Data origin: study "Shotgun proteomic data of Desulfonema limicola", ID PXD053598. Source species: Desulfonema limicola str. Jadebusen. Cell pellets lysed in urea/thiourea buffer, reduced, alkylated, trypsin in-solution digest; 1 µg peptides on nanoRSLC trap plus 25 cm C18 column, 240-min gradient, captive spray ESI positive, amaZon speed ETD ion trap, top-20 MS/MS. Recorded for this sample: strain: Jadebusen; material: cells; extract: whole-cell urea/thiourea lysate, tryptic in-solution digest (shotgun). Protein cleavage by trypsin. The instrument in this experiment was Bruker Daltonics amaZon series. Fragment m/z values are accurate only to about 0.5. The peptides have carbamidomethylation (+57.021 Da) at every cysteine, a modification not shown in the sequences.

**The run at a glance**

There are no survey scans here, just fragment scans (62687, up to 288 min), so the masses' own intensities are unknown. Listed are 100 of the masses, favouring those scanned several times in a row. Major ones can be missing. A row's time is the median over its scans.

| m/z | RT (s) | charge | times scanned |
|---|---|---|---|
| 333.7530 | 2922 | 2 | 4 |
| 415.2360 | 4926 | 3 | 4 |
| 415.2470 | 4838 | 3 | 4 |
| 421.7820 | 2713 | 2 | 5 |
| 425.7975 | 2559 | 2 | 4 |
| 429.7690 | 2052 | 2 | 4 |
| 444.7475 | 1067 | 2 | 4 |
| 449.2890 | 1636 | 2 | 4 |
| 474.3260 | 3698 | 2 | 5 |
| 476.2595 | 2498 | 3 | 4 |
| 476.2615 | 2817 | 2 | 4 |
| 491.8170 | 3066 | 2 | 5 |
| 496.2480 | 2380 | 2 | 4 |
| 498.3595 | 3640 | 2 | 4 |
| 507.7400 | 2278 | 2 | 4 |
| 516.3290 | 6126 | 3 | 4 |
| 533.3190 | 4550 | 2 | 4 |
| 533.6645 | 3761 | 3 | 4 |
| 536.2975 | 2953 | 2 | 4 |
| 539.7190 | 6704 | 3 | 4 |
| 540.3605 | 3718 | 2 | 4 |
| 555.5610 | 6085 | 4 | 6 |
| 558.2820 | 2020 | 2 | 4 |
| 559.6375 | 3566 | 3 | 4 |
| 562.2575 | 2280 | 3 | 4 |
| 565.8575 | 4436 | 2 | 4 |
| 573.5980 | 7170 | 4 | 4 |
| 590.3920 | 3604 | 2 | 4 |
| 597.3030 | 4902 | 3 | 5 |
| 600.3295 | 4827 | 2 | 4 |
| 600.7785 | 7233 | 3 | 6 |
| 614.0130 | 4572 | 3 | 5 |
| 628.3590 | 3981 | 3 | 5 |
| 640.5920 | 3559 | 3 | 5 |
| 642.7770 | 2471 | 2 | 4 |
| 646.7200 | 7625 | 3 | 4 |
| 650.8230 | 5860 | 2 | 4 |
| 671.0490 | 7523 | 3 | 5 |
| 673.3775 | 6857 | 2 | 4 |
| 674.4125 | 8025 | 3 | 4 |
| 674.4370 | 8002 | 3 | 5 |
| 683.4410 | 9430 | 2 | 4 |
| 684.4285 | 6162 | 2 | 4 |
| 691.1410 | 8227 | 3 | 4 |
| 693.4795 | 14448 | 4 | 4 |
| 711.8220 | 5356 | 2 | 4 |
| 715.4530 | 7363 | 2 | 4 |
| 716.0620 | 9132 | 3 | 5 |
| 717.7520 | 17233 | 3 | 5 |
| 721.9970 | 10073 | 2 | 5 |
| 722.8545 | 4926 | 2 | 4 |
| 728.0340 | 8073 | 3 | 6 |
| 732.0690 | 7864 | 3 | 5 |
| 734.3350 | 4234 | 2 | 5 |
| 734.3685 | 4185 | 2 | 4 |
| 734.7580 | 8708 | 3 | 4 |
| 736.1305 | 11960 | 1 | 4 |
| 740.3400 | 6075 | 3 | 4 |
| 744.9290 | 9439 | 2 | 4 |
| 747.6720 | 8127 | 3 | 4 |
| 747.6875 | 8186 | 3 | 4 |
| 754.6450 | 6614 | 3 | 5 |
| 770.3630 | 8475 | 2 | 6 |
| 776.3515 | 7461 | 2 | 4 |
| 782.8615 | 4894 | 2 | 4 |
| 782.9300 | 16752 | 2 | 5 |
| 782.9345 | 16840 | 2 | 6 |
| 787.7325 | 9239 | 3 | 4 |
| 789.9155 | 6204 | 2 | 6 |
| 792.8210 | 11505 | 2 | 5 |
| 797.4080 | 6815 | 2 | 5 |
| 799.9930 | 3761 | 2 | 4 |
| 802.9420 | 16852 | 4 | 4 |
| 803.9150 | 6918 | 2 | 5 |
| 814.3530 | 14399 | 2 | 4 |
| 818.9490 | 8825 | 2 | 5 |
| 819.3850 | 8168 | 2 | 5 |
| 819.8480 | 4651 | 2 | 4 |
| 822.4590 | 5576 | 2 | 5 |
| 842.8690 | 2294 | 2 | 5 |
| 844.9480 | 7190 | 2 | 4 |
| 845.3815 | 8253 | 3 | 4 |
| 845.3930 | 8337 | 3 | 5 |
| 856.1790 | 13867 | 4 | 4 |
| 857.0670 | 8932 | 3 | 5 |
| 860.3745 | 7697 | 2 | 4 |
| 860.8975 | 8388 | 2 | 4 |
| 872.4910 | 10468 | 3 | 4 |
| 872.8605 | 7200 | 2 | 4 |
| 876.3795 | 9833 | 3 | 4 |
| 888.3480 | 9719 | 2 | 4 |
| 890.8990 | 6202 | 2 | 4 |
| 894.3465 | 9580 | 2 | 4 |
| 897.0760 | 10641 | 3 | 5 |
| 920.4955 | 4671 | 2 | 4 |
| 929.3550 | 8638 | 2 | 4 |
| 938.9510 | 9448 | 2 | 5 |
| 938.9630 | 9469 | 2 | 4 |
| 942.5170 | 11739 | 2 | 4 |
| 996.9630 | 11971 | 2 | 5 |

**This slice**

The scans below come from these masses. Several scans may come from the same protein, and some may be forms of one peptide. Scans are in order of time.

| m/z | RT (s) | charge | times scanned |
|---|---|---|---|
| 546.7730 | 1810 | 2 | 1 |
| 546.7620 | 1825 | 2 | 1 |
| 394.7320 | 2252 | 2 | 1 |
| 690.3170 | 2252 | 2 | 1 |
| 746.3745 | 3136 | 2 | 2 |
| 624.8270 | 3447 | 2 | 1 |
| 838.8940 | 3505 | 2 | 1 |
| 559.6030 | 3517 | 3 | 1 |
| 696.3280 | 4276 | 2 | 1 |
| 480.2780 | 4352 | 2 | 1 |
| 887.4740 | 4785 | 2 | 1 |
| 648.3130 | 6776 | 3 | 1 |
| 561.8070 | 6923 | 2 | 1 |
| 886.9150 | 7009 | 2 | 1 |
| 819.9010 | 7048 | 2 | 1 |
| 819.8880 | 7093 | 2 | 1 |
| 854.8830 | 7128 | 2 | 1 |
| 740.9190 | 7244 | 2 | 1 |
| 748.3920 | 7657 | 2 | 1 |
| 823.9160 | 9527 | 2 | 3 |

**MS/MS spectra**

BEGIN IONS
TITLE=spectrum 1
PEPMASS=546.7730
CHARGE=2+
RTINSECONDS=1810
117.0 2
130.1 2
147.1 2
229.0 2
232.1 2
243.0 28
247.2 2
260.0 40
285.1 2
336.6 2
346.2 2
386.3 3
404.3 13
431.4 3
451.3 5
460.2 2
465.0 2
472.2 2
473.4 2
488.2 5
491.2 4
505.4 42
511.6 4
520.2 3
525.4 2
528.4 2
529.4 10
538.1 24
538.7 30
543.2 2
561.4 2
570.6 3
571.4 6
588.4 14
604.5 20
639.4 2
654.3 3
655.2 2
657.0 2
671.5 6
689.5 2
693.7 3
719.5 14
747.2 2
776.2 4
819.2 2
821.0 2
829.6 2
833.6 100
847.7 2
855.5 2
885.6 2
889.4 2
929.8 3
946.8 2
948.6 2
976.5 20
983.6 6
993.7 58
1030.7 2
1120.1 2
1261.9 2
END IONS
Peak assignments: y8 833.6, y9 993.7, y5 505.4, b2 260.0, precursor-NH3^2+ 538.7, precursor-H2O^2+ 538.1, y9-NH3 976.5, y6 604.5, b5 588.4, y7 719.5, y4 404.3, b6-H2O 671.5, b5-NH3 571.4, y4-H2O 386.3, a2 232.1, b6 689.5, a3 346.2
Best hit: VCNDVTGTVK
Certainty: secure, 99%
Source protein: Dinitrogenase iron-molybdenum cofactor domain-containing protein (dnl_53040, A0A975GJC6)

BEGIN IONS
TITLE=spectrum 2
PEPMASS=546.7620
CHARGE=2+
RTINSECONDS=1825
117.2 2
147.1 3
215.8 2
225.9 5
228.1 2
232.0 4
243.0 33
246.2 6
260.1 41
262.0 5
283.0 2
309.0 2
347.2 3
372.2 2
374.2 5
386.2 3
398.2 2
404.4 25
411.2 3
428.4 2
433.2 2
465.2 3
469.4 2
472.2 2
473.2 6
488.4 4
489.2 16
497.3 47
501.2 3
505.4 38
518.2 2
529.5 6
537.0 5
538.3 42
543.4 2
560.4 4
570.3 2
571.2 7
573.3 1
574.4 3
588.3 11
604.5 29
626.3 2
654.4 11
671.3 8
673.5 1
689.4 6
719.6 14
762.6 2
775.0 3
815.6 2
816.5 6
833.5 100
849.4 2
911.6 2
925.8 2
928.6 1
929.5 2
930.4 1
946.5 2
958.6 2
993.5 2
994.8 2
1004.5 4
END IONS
The same precursor as scan 1 and at about the same time. The peaks in common include that scan's b2, b5, b6, y4, y5, y6, y7 and y8.
Peak assignments: y8 833.5, y9^2+ 497.3, b2 260.1, y5 505.4, y6 604.5, y4 404.4, b4 489.2, y7 719.6, b5 588.3, b6-H2O 671.3, b5-NH3 571.2, y8-NH3 816.5, b6 689.4, y2 246.2, b3 374.2, a5 560.4, y3 347.2, y4-H2O 386.2, y1 147.1, b9 946.5, b9-NH3 929.5, b5-H2O 570.3, b9-NH3 13C 930.4
Best hit: VCNDVTGTVK
Certainty: secure, 99%
Source protein: Dinitrogenase iron-molybdenum cofactor domain-containing protein (dnl_53040, A0A975GJC6)

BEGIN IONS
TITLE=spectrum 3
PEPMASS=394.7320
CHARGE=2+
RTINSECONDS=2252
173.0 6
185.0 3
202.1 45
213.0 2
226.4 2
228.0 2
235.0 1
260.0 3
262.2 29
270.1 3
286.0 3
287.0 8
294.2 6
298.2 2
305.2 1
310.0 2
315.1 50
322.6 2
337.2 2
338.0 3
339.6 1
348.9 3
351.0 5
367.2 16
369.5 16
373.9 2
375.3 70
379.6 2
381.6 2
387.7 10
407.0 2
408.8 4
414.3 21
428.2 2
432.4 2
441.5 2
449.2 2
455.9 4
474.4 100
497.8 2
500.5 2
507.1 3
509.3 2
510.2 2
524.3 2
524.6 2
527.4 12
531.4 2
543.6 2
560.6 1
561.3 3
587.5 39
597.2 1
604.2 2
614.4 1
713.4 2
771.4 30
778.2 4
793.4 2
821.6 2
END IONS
Peak assignments: y4 474.4, y3 375.3, b3 315.1, b2 202.1, y5 587.5, y2 262.2, b4 414.3, b5 527.4, b5-H2O 509.3, b3-NH3 298.2
Best hit: SNIVLSR
Certainty: secure, 99%
Source protein: Small ribosomal subunit protein bS1 (rpsA1, A0A975B6P7)

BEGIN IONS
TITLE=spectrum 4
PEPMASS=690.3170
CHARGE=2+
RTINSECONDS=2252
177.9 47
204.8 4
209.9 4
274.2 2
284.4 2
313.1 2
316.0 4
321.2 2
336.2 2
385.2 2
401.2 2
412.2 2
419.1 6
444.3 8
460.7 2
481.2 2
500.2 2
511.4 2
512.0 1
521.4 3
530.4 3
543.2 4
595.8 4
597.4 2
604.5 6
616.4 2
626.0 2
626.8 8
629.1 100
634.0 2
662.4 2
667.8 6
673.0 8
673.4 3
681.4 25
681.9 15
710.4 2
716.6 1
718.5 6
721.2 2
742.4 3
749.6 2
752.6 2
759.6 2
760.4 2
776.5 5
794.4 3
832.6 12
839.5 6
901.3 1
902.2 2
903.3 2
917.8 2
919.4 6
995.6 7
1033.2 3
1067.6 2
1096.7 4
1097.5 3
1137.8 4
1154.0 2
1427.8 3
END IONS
Peak assignments: precursor-H2O^2+ 681.4, y7 832.6, y4 444.3, y8 995.6, y5 604.5, b8-NH3 919.4, y6 718.5, b7 776.5, y9 1096.7, b5-H2O 530.4, b4 385.2, b6 662.4
Best hit: GPETYNNCPTVK
Certainty: secure, 99%
Source protein: Periplasmic [Ni/Fe] hydrogenase, large subunit (hynA, A0A975GIC6)

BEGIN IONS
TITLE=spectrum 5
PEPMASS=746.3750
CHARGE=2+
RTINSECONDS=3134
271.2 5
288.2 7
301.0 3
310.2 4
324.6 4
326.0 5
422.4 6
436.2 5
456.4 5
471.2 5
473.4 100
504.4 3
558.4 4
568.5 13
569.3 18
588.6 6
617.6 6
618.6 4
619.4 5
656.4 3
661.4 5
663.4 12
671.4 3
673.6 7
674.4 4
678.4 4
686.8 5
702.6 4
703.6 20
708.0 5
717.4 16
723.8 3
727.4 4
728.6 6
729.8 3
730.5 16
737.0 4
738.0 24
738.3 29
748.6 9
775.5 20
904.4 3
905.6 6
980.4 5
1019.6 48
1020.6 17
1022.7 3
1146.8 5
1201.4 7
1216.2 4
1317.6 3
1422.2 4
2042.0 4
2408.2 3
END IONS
Peak assignments: y4 473.4, b8 1019.6, precursor-NH3^2+ 738.3, b6 775.5, b8 13C 1020.6, y6 717.4, y9^2+ 568.5, y2 288.2, y5 588.6, y2-NH3 271.2, y4-NH3 456.4, b11 1317.6, b4 504.4, b7 904.4
Best hit: INEFRDEDGQIR
Certainty: probable, 95%
Source protein: Small ribosomal subunit protein bS1 (rpsA1, A0A975B6P7)

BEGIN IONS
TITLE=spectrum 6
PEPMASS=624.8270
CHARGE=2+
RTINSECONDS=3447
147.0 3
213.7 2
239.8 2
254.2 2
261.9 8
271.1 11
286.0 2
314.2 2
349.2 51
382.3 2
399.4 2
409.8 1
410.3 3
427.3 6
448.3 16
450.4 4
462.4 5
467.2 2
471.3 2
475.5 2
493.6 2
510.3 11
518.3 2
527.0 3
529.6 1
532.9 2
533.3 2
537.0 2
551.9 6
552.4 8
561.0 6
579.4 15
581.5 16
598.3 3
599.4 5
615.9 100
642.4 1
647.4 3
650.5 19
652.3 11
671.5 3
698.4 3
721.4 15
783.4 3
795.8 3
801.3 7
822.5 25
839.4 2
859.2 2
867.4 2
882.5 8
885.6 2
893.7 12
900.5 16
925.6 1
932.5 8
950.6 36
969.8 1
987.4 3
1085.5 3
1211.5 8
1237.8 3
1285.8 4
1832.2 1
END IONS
Peak assignments: precursor-H2O^2+ 615.9, y3 349.2, y9 950.6, y8 822.5, y6 650.5, b7-H2O 581.5, y4 448.3, b10 900.5, y7 721.4, y5 579.4, b8-H2O 652.3, b6-H2O 510.3, a4 271.1, b10-H2O 882.5, y9-H2O 932.5, y11^2+ 561.0, b5 427.3, b7 599.4, b12-NH3 1085.5, b9-H2O 783.4, b5-NH3 410.3, a5 399.4
Best hit: GAGIQTAAMVSDK
Certainty: secure, 99%
Source protein: Dinitrogenase iron-molybdenum cofactor domain-containing protein (dnl_53040, A0A975GJC6)

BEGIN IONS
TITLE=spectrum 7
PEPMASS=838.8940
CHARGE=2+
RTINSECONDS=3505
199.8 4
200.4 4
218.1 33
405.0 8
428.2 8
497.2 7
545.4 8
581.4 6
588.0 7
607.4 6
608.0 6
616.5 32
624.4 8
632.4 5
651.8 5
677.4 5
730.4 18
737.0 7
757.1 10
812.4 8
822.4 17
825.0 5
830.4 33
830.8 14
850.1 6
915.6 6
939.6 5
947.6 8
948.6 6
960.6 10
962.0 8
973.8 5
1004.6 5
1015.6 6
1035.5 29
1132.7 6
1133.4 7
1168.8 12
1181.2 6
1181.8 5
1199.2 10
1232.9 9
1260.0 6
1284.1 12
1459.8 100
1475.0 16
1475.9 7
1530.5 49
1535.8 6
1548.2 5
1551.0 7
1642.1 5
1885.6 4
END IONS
Peak assignments: b14 1459.8, b15 1530.5, y2 218.1, y11^2+ 616.5, b10 1035.5, b14^2+ 730.4, y14 1475.0, precursor-NH3^2+ 830.8, b15-H2O^2+ 757.1, b5-H2O 428.2, y6-H2O 624.4, y14 13C 1475.9, y11-H2O^2+ 607.4, b7 632.4
Best hit: AMGADVSCSRPIVDAK
Certainty: secure, 98%
Source protein: Electron transfer flavoprotein, subunit alpha (etfA1, A0A975B9G1)

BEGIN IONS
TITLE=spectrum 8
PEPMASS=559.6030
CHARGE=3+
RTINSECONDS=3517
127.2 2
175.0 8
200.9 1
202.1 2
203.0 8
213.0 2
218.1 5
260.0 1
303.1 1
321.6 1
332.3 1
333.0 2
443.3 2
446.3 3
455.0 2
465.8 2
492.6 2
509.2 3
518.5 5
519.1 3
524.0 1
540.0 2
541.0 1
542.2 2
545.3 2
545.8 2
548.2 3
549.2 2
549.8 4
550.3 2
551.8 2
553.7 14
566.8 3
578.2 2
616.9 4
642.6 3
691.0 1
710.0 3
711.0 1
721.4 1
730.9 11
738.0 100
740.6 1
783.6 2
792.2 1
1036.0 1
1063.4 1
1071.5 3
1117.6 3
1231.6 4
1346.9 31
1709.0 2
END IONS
Peak assignments: y14^2+ 738.0, y12 1346.9, precursor-H2O^3+ 553.7, b2 203.0, a2 175.0, b10^2+ 518.5, y2 218.1, y11 1231.6, b5 446.3, y6 642.6, b10-H2O^2+ 509.2, y14^3+ 492.6
Best hit: AMGADVSCSRPIVDAK
Certainty: secure, 99%
Source protein: Electron transfer flavoprotein, subunit alpha (etfA1, A0A975B9G1)

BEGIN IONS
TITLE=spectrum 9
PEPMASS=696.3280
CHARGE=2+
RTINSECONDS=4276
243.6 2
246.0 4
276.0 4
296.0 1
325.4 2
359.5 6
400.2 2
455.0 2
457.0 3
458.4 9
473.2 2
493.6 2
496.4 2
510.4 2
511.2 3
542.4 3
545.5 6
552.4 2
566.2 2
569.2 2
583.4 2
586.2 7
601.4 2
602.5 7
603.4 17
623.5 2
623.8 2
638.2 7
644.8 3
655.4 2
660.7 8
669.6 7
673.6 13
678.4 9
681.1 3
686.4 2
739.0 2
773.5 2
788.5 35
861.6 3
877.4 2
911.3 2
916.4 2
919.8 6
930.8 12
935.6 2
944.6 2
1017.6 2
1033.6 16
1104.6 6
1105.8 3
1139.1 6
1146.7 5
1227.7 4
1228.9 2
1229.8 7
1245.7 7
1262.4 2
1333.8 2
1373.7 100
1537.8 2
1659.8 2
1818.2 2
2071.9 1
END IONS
Peak assignments: y8 788.5, y12^2+ 603.4, b11 or y10 1033.6, y7 673.6, y4 458.4, y13^2+ 660.7, y6 602.5, b6-H2O 586.2, b13 1245.7, y5 545.5, y9 919.8, y11 1104.6, b12 1146.7, b13-H2O 1227.7, y11 13C 1105.8, b5 473.2, y7-H2O 655.4, b8-NH3 773.5, b10-H2O 916.4
Best hit: ADTANMDAGSVIVK
Certainty: secure, 99%
Source protein: EF-Hand calcium-binding site-containing (dnl_07790, A0A975GEW2)

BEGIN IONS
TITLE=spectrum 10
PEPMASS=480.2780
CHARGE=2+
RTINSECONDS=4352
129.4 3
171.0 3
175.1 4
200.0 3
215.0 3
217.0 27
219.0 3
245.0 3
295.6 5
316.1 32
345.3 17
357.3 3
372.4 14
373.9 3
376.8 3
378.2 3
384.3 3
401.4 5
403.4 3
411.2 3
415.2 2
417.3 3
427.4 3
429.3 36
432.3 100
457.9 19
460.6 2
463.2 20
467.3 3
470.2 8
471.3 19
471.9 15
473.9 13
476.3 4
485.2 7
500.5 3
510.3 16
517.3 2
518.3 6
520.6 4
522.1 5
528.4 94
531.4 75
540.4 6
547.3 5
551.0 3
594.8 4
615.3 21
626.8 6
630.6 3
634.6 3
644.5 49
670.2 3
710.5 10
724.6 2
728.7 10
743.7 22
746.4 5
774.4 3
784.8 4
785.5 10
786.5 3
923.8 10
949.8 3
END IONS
Peak assignments: y4 432.3, b5 528.4, y5 531.4, y6 644.5, b4 429.3, b3 316.1, y4^2+ 217.0, y7 743.7, b6 615.3, precursor-H2O^2+ 471.3, y3 345.3, b5-H2O 510.3, y7^2+ 372.4, b7-H2O 710.5, b7 728.7, b8 785.5, y1 175.1, b4-H2O 411.2, b8 13C 786.5
Best hit: SEVLVSIGR
Certainty: secure, 99%
Source protein: Electron transfer flavoprotein, subunit alpha (etfA1, A0A975B9G1)

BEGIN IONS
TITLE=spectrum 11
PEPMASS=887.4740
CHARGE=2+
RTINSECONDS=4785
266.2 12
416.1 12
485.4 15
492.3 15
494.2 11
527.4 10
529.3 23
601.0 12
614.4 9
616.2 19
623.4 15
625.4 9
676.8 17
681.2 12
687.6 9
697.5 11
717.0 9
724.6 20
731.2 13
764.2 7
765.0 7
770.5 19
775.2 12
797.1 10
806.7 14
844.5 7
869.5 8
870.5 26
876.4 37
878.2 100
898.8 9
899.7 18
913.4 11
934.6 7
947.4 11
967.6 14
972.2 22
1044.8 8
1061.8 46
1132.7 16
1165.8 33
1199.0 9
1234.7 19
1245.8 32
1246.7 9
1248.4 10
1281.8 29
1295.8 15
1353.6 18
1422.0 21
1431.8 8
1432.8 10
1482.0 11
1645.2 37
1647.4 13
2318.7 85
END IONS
Peak assignments: precursor-H2O^2+ 878.2, y9 1061.8, b8 876.4, y11 1245.8, b5 529.3, y5 616.2, y10 1132.7, y11^2+ 623.4, y12^2+ 681.2, y3 416.1, b6-NH3 625.4, y8 898.8, y11 13C 1246.7, y6 687.6, a6 614.4, y13 1431.8, y9-NH3 1044.8
Best hit: IDNADLAYPNAEAIRK
Certainty: secure, 99%
Source protein: Electron transfer flavoprotein, subunit alpha (etfA1, A0A975B9G1)

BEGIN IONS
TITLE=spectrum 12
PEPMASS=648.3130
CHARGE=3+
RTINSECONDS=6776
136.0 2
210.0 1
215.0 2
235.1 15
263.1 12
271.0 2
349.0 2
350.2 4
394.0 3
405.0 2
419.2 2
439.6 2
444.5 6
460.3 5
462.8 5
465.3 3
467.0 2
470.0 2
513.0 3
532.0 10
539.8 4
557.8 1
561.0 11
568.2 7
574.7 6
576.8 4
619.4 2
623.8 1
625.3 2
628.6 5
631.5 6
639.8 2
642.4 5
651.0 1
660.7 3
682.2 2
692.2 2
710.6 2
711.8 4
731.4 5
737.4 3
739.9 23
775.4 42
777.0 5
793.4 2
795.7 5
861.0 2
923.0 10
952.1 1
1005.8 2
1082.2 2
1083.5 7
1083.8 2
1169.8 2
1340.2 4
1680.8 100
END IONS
Peak assignments: y16 1680.8, y15^2+ 775.4, y14^2+ 739.9, a2 235.1, b2 263.1, y16^3+ 561.0, y12^2+ 631.5, y11^2+ 574.7, b3 394.0, b4 465.3, Y immonium 136.0
Best hit: VYMACGISGSFQHMGGIK
Certainty: probable, 90%
Source protein: Electron transfer flavoprotein, subunit alpha (etfA1, A0A975B9G1)

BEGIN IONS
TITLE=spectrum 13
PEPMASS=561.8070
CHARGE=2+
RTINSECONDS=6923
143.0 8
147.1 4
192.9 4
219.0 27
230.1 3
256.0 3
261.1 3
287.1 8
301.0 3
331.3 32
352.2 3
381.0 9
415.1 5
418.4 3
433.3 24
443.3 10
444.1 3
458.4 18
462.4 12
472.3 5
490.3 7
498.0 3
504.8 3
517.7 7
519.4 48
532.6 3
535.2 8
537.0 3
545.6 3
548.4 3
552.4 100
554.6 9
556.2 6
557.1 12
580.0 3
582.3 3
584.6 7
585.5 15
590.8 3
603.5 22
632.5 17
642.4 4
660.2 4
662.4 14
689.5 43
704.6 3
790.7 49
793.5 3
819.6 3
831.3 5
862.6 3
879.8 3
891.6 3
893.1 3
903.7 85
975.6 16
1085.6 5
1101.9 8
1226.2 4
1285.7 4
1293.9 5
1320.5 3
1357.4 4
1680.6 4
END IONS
Peak assignments: precursor-H2O^2+ 552.4, y9 903.7, y8 790.7, y5 519.4, y7 689.5, y3 331.3, b4 433.3, b6 603.5, y6 632.5, b10 975.6, b6-H2O 585.5, y4 462.4, y9-H2O^2+ 443.3, b5 490.3, b5-H2O 472.3, y1 147.1, b7-H2O 642.4, b9 862.6
Best hit: SMLTGIGMALK via the M+1 peak
Certainty: secure, 99%
Source protein: Poly(Hydroxyalcanoate) granule associated protein domain-containing protein (dnl_24620, A0A975B7A7)

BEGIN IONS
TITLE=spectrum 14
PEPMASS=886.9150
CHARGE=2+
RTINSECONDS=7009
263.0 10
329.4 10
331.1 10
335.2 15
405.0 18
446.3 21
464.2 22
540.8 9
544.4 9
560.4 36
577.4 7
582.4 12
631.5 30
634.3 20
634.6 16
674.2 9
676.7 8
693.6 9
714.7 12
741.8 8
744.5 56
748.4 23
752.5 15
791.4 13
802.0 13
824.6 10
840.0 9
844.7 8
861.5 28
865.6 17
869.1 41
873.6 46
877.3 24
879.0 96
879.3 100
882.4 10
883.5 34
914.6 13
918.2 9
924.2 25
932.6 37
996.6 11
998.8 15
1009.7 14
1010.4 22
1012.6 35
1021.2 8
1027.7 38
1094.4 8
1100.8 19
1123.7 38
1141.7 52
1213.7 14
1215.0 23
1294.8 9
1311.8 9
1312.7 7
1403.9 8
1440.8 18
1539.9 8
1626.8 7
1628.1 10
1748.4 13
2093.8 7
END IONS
Peak assignments: y7 744.5, y8 873.6, y5 560.4, b9-NH3 1012.6, b8-NH3 883.5, y6 631.5, y4 446.3, y10 1100.8, b11 1213.7, y14^2+ 802.0, b8-H2O 882.4, b5 544.4, b15 1626.8
Best hit: GIEDEENLEIANDLAK
Certainty: secure, 99%
Source protein: Electron transfer flavoprotein, subunit alpha (etfA1, A0A975B9G1)

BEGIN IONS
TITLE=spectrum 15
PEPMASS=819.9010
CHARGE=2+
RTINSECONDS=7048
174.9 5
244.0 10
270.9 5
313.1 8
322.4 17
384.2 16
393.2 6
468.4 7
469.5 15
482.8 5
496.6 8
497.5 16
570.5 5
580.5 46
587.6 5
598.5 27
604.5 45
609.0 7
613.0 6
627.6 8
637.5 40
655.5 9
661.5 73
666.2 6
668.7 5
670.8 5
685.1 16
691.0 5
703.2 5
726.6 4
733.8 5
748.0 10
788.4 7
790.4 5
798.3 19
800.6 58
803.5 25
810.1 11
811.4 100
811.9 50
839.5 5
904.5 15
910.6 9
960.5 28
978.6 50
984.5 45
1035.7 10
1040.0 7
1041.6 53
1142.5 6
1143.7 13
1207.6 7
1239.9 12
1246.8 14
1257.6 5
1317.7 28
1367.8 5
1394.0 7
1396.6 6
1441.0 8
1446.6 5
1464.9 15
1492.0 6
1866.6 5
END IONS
Peak assignments: y6 661.5, b9-H2O 800.6, y9 1041.6, b10 978.6, b7-H2O 580.5, y8 984.5, y5 604.5, b8-H2O 637.5, b10-H2O 960.5, b14 1317.7, b7 598.5, y7-H2O 803.5, y2 322.4, b5 384.2, b6 497.5, y12^2+ 685.1, b15 1464.9, a6 469.5, b13 1246.8, b11 1035.7, b8 655.5, a8 627.6, y3 393.2, y10 1142.5, a7 570.5
Best hit: GAAALLTGYCGPNAFR
Certainty: secure, 99%
Source protein: Dinitrogenase iron-molybdenum cofactor domain-containing protein (dnl_53040, A0A975GJC6)

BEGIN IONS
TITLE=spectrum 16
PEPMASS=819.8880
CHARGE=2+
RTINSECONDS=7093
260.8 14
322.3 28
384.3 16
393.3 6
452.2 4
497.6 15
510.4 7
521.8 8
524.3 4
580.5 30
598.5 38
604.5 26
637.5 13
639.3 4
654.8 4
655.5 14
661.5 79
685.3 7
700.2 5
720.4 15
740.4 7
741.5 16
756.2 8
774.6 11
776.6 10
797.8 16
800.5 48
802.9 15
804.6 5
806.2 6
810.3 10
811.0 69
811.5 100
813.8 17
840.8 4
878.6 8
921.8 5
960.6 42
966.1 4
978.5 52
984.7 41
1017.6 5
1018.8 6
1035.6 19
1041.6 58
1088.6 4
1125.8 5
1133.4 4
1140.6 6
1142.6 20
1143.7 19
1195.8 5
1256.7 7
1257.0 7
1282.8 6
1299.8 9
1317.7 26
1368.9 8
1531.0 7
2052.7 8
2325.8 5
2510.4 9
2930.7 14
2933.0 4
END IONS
Same precursor as scan 15. Shared peaks include scan 15's b14, y2, y3, y5, y6, y8, y9 and y10.
Peak assignments: y6 661.5, precursor-H2O^2+ 811.0, y9 1041.6, b10 978.5, b9-H2O 800.5, b10-H2O 960.6, y8 984.7, b7 598.5, b7-H2O 580.5, y2 322.3, b14 1317.7, y5 604.5, y10 1142.6, b11 1035.6, b5 384.3, y13^2+ 720.4, b6 497.6, b8 655.5, b8-H2O 637.5, b14-H2O 1299.8, y12 1368.9, y14^2+ 756.2, y3 393.3, b11-H2O 1017.6, y7-NH3 804.6
Best hit: GAAALLTGYCGPNAFR
Certainty: secure, 99%
Source protein: Dinitrogenase iron-molybdenum cofactor domain-containing protein (dnl_53040, A0A975GJC6)

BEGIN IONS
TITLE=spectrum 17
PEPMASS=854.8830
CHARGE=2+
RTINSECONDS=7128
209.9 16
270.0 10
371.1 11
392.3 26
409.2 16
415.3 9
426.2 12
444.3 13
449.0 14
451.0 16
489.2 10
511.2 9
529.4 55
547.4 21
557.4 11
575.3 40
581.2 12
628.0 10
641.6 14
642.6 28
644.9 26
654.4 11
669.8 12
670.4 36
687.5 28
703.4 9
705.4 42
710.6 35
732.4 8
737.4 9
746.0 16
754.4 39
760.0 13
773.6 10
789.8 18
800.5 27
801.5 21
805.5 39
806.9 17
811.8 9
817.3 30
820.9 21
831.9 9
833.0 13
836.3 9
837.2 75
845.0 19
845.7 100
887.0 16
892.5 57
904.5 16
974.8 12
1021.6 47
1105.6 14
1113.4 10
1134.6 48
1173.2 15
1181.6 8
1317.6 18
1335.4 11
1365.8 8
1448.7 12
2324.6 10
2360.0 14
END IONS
Peak assignments: precursor-H2O^2+ 845.7, y8 892.5, y5 529.4, y10 1134.6, y9 1021.6, b6 575.3, y7 805.5, b7-H2O 670.4, y13^2+ 710.6, b8 817.3, y4 392.3, a6 547.4, b12 1317.6, b9 904.5, b13 1448.7, b6-H2O 557.4, y9^2+ or y5-H2O 511.2
Best hit: AMSEGVIESYIHMGGK
Certainty: secure, 99%
Source protein: Elongation factor Ts (tsf, A0A975BBU8)

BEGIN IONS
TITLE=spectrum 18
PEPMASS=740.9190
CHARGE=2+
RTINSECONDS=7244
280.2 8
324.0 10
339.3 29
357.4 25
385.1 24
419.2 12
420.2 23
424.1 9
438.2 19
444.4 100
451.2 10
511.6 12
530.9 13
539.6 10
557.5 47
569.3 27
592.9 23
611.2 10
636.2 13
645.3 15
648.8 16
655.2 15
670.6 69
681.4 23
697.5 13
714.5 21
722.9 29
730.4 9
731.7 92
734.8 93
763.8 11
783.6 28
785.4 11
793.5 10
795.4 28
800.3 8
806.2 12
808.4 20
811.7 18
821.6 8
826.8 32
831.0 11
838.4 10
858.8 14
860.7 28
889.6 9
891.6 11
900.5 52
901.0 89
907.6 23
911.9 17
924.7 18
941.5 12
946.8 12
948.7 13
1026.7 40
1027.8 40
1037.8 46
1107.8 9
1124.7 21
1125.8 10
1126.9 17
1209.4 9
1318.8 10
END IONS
Peak assignments: y4 444.4, precursor-H2O^2+ 731.7, y6 670.6, y5 557.5, b10 1037.8, y9 1026.7, b4-NH3 339.3, y7 783.6, y3 357.4, b9-NH3 907.6, b7-NH3 681.4, b11 1124.7, b5-NH3 438.2, b9 924.7, y13^2+ 697.5, y10 1125.8, b8-H2O 793.5
Best hit: SPGNVDQIILSPIK
Certainty: secure, 99%
Source protein: Extracellular solute-binding protein, family 5 (dnl_63590, A0A975BEN9)

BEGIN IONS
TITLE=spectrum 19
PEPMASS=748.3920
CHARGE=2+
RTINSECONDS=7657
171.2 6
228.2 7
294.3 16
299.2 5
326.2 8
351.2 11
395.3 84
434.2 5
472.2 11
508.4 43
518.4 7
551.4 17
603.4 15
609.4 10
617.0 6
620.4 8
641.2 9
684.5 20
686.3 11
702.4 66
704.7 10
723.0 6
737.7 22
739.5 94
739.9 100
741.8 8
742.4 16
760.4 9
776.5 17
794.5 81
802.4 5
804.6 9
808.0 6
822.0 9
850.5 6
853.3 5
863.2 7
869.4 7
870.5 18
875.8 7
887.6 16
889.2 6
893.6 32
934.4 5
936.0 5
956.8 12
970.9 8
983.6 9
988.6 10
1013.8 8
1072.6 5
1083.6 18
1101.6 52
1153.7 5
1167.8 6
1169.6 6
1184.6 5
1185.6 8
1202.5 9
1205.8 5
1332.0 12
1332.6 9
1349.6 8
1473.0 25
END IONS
Peak assignments: precursor-H2O^2+ 739.5, y3 395.3, y7 794.5, b6 702.4, b10 1101.6, y4 508.4, y8 893.6, b6-H2O 684.5, b8-NH3 870.5, b10-H2O 1083.6, y7-H2O 776.5, b8 887.6, y2 294.3, b7-NH3 742.4, b5 603.4, b4 472.2, y5 609.4, b9 988.6, b12-NH3 1332.6, b3-NH3 326.2, b11-NH3 1185.6, b8-H2O 869.4, b2 228.2, y10 1153.7, b11-H2O 1184.6
Best hit: NLDEMVGQTLTFK
Certainty: secure, 99%
Source protein: Small ribosomal subunit protein bS1 (rpsA1, A0A975B6P7)

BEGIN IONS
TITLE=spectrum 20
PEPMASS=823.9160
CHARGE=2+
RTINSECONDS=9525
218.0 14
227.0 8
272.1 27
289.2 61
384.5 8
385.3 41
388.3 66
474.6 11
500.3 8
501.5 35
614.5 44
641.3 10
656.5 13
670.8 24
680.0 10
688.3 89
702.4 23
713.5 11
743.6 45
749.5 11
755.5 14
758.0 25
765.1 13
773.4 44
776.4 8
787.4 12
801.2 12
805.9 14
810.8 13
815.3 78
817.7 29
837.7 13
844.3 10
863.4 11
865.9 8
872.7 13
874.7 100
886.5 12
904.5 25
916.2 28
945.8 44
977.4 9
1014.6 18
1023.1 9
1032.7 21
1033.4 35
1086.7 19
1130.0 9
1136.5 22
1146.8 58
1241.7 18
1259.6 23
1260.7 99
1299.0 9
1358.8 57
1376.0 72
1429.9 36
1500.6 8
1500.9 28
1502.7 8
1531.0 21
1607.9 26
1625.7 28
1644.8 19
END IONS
Peak assignments: y8 874.7, y13^2+ 688.3, precursor-H2O^2+ 815.3, y13 1376.0, y4 388.3, y3 289.2, b11 1146.8, b13 1358.8, y7 743.6, b8 773.4, y6 614.5, y9 945.8, b4 385.3, b14 1429.9, y5 501.5, b10 1033.4, b15 1500.9, b3 272.1, b9 904.5, b12 1259.6, b7 702.4, y10 1032.7, b12-H2O 1241.7, y10-H2O 1014.6, b8-H2O 755.5, b9-H2O 886.5, b5 500.3
Best hit: DGVIDDSAMELIVAAK
Certainty: secure, 99%
Source protein: Electron transfer flavoprotein, subunit alpha (etfA1, A0A975B9G1)

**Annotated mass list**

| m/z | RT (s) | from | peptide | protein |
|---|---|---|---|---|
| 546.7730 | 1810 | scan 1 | VCNDVTGTVK | Dinitrogenase iron-molybdenum cofactor domain-containing protein (A0A975GJC6) |
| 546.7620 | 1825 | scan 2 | VCNDVTGTVK | Dinitrogenase iron-molybdenum cofactor domain-containing protein (A0A975GJC6) |
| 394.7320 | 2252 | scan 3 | SNIVLSR | rpsA1 |
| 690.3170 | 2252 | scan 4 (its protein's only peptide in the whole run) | GPETYNNCPTVK | hynA (rests on one peptide) |
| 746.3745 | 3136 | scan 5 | INEFRDEDGQIR | rpsA1 |
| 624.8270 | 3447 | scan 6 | GAGIQTAAMVSDK | Dinitrogenase iron-molybdenum cofactor domain-containing protein (A0A975GJC6) |
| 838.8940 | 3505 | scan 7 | AMGADVSCSRPIVDAK | etfA1 |
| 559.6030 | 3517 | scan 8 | AMGADVSCSRPIVDAK | etfA1 |
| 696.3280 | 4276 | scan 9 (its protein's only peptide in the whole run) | ADTANMDAGSVIVK | EF-Hand calcium-binding site-containing (A0A975GEW2) (rests on one peptide) |
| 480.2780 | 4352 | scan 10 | SEVLVSIGR | etfA1 |
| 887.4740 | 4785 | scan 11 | IDNADLAYPNAEAIRK | etfA1 |
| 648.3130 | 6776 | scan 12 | VYMACGISGSFQHMGGIK | etfA1 |
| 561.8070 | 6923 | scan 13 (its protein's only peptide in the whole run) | SMLTGIGMALK via the M+1 peak | Poly(Hydroxyalcanoate) granule associated protein domain-containing protein (A0A975B7A7) (rests on one peptide) |
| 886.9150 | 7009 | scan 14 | GIEDEENLEIANDLAK | etfA1 |
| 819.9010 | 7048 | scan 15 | GAAALLTGYCGPNAFR | Dinitrogenase iron-molybdenum cofactor domain-containing protein (A0A975GJC6) |
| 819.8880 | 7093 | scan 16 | GAAALLTGYCGPNAFR | Dinitrogenase iron-molybdenum cofactor domain-containing protein (A0A975GJC6) |
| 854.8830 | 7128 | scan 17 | AMSEGVIESYIHMGGK | tsf |
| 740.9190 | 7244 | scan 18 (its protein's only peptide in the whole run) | SPGNVDQIILSPIK | Extracellular solute-binding protein, family 5 (A0A975BEN9) (rests on one peptide) |
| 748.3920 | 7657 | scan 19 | NLDEMVGQTLTFK | rpsA1 |
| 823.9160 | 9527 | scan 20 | DGVIDDSAMELIVAAK | etfA1 |

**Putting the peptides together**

- Scans 1, 2, 6, 15 and 16: 3 peptides of Dinitrogenase iron-molybdenum cofactor domain-containing protein (dnl_53040, A0A975GJC6). These scans cover residues 50-78 and 87-96 of its 119 residues.
- Scans 3, 5 and 19: 3 peptides of Small ribosomal subunit protein bS1 (rpsA1, A0A975B6P7). These scans cover residues 84-95, 176-188 and 197-203 of its 595 residues.
- Scans 7, 8, 10, 11, 12, 14 and 20: 6 peptides of Electron transfer flavoprotein, subunit alpha (etfA1, A0A975B9G1). These scans cover residues 12-27, 61-76, 202-242 and 261-278 of its 319 residues.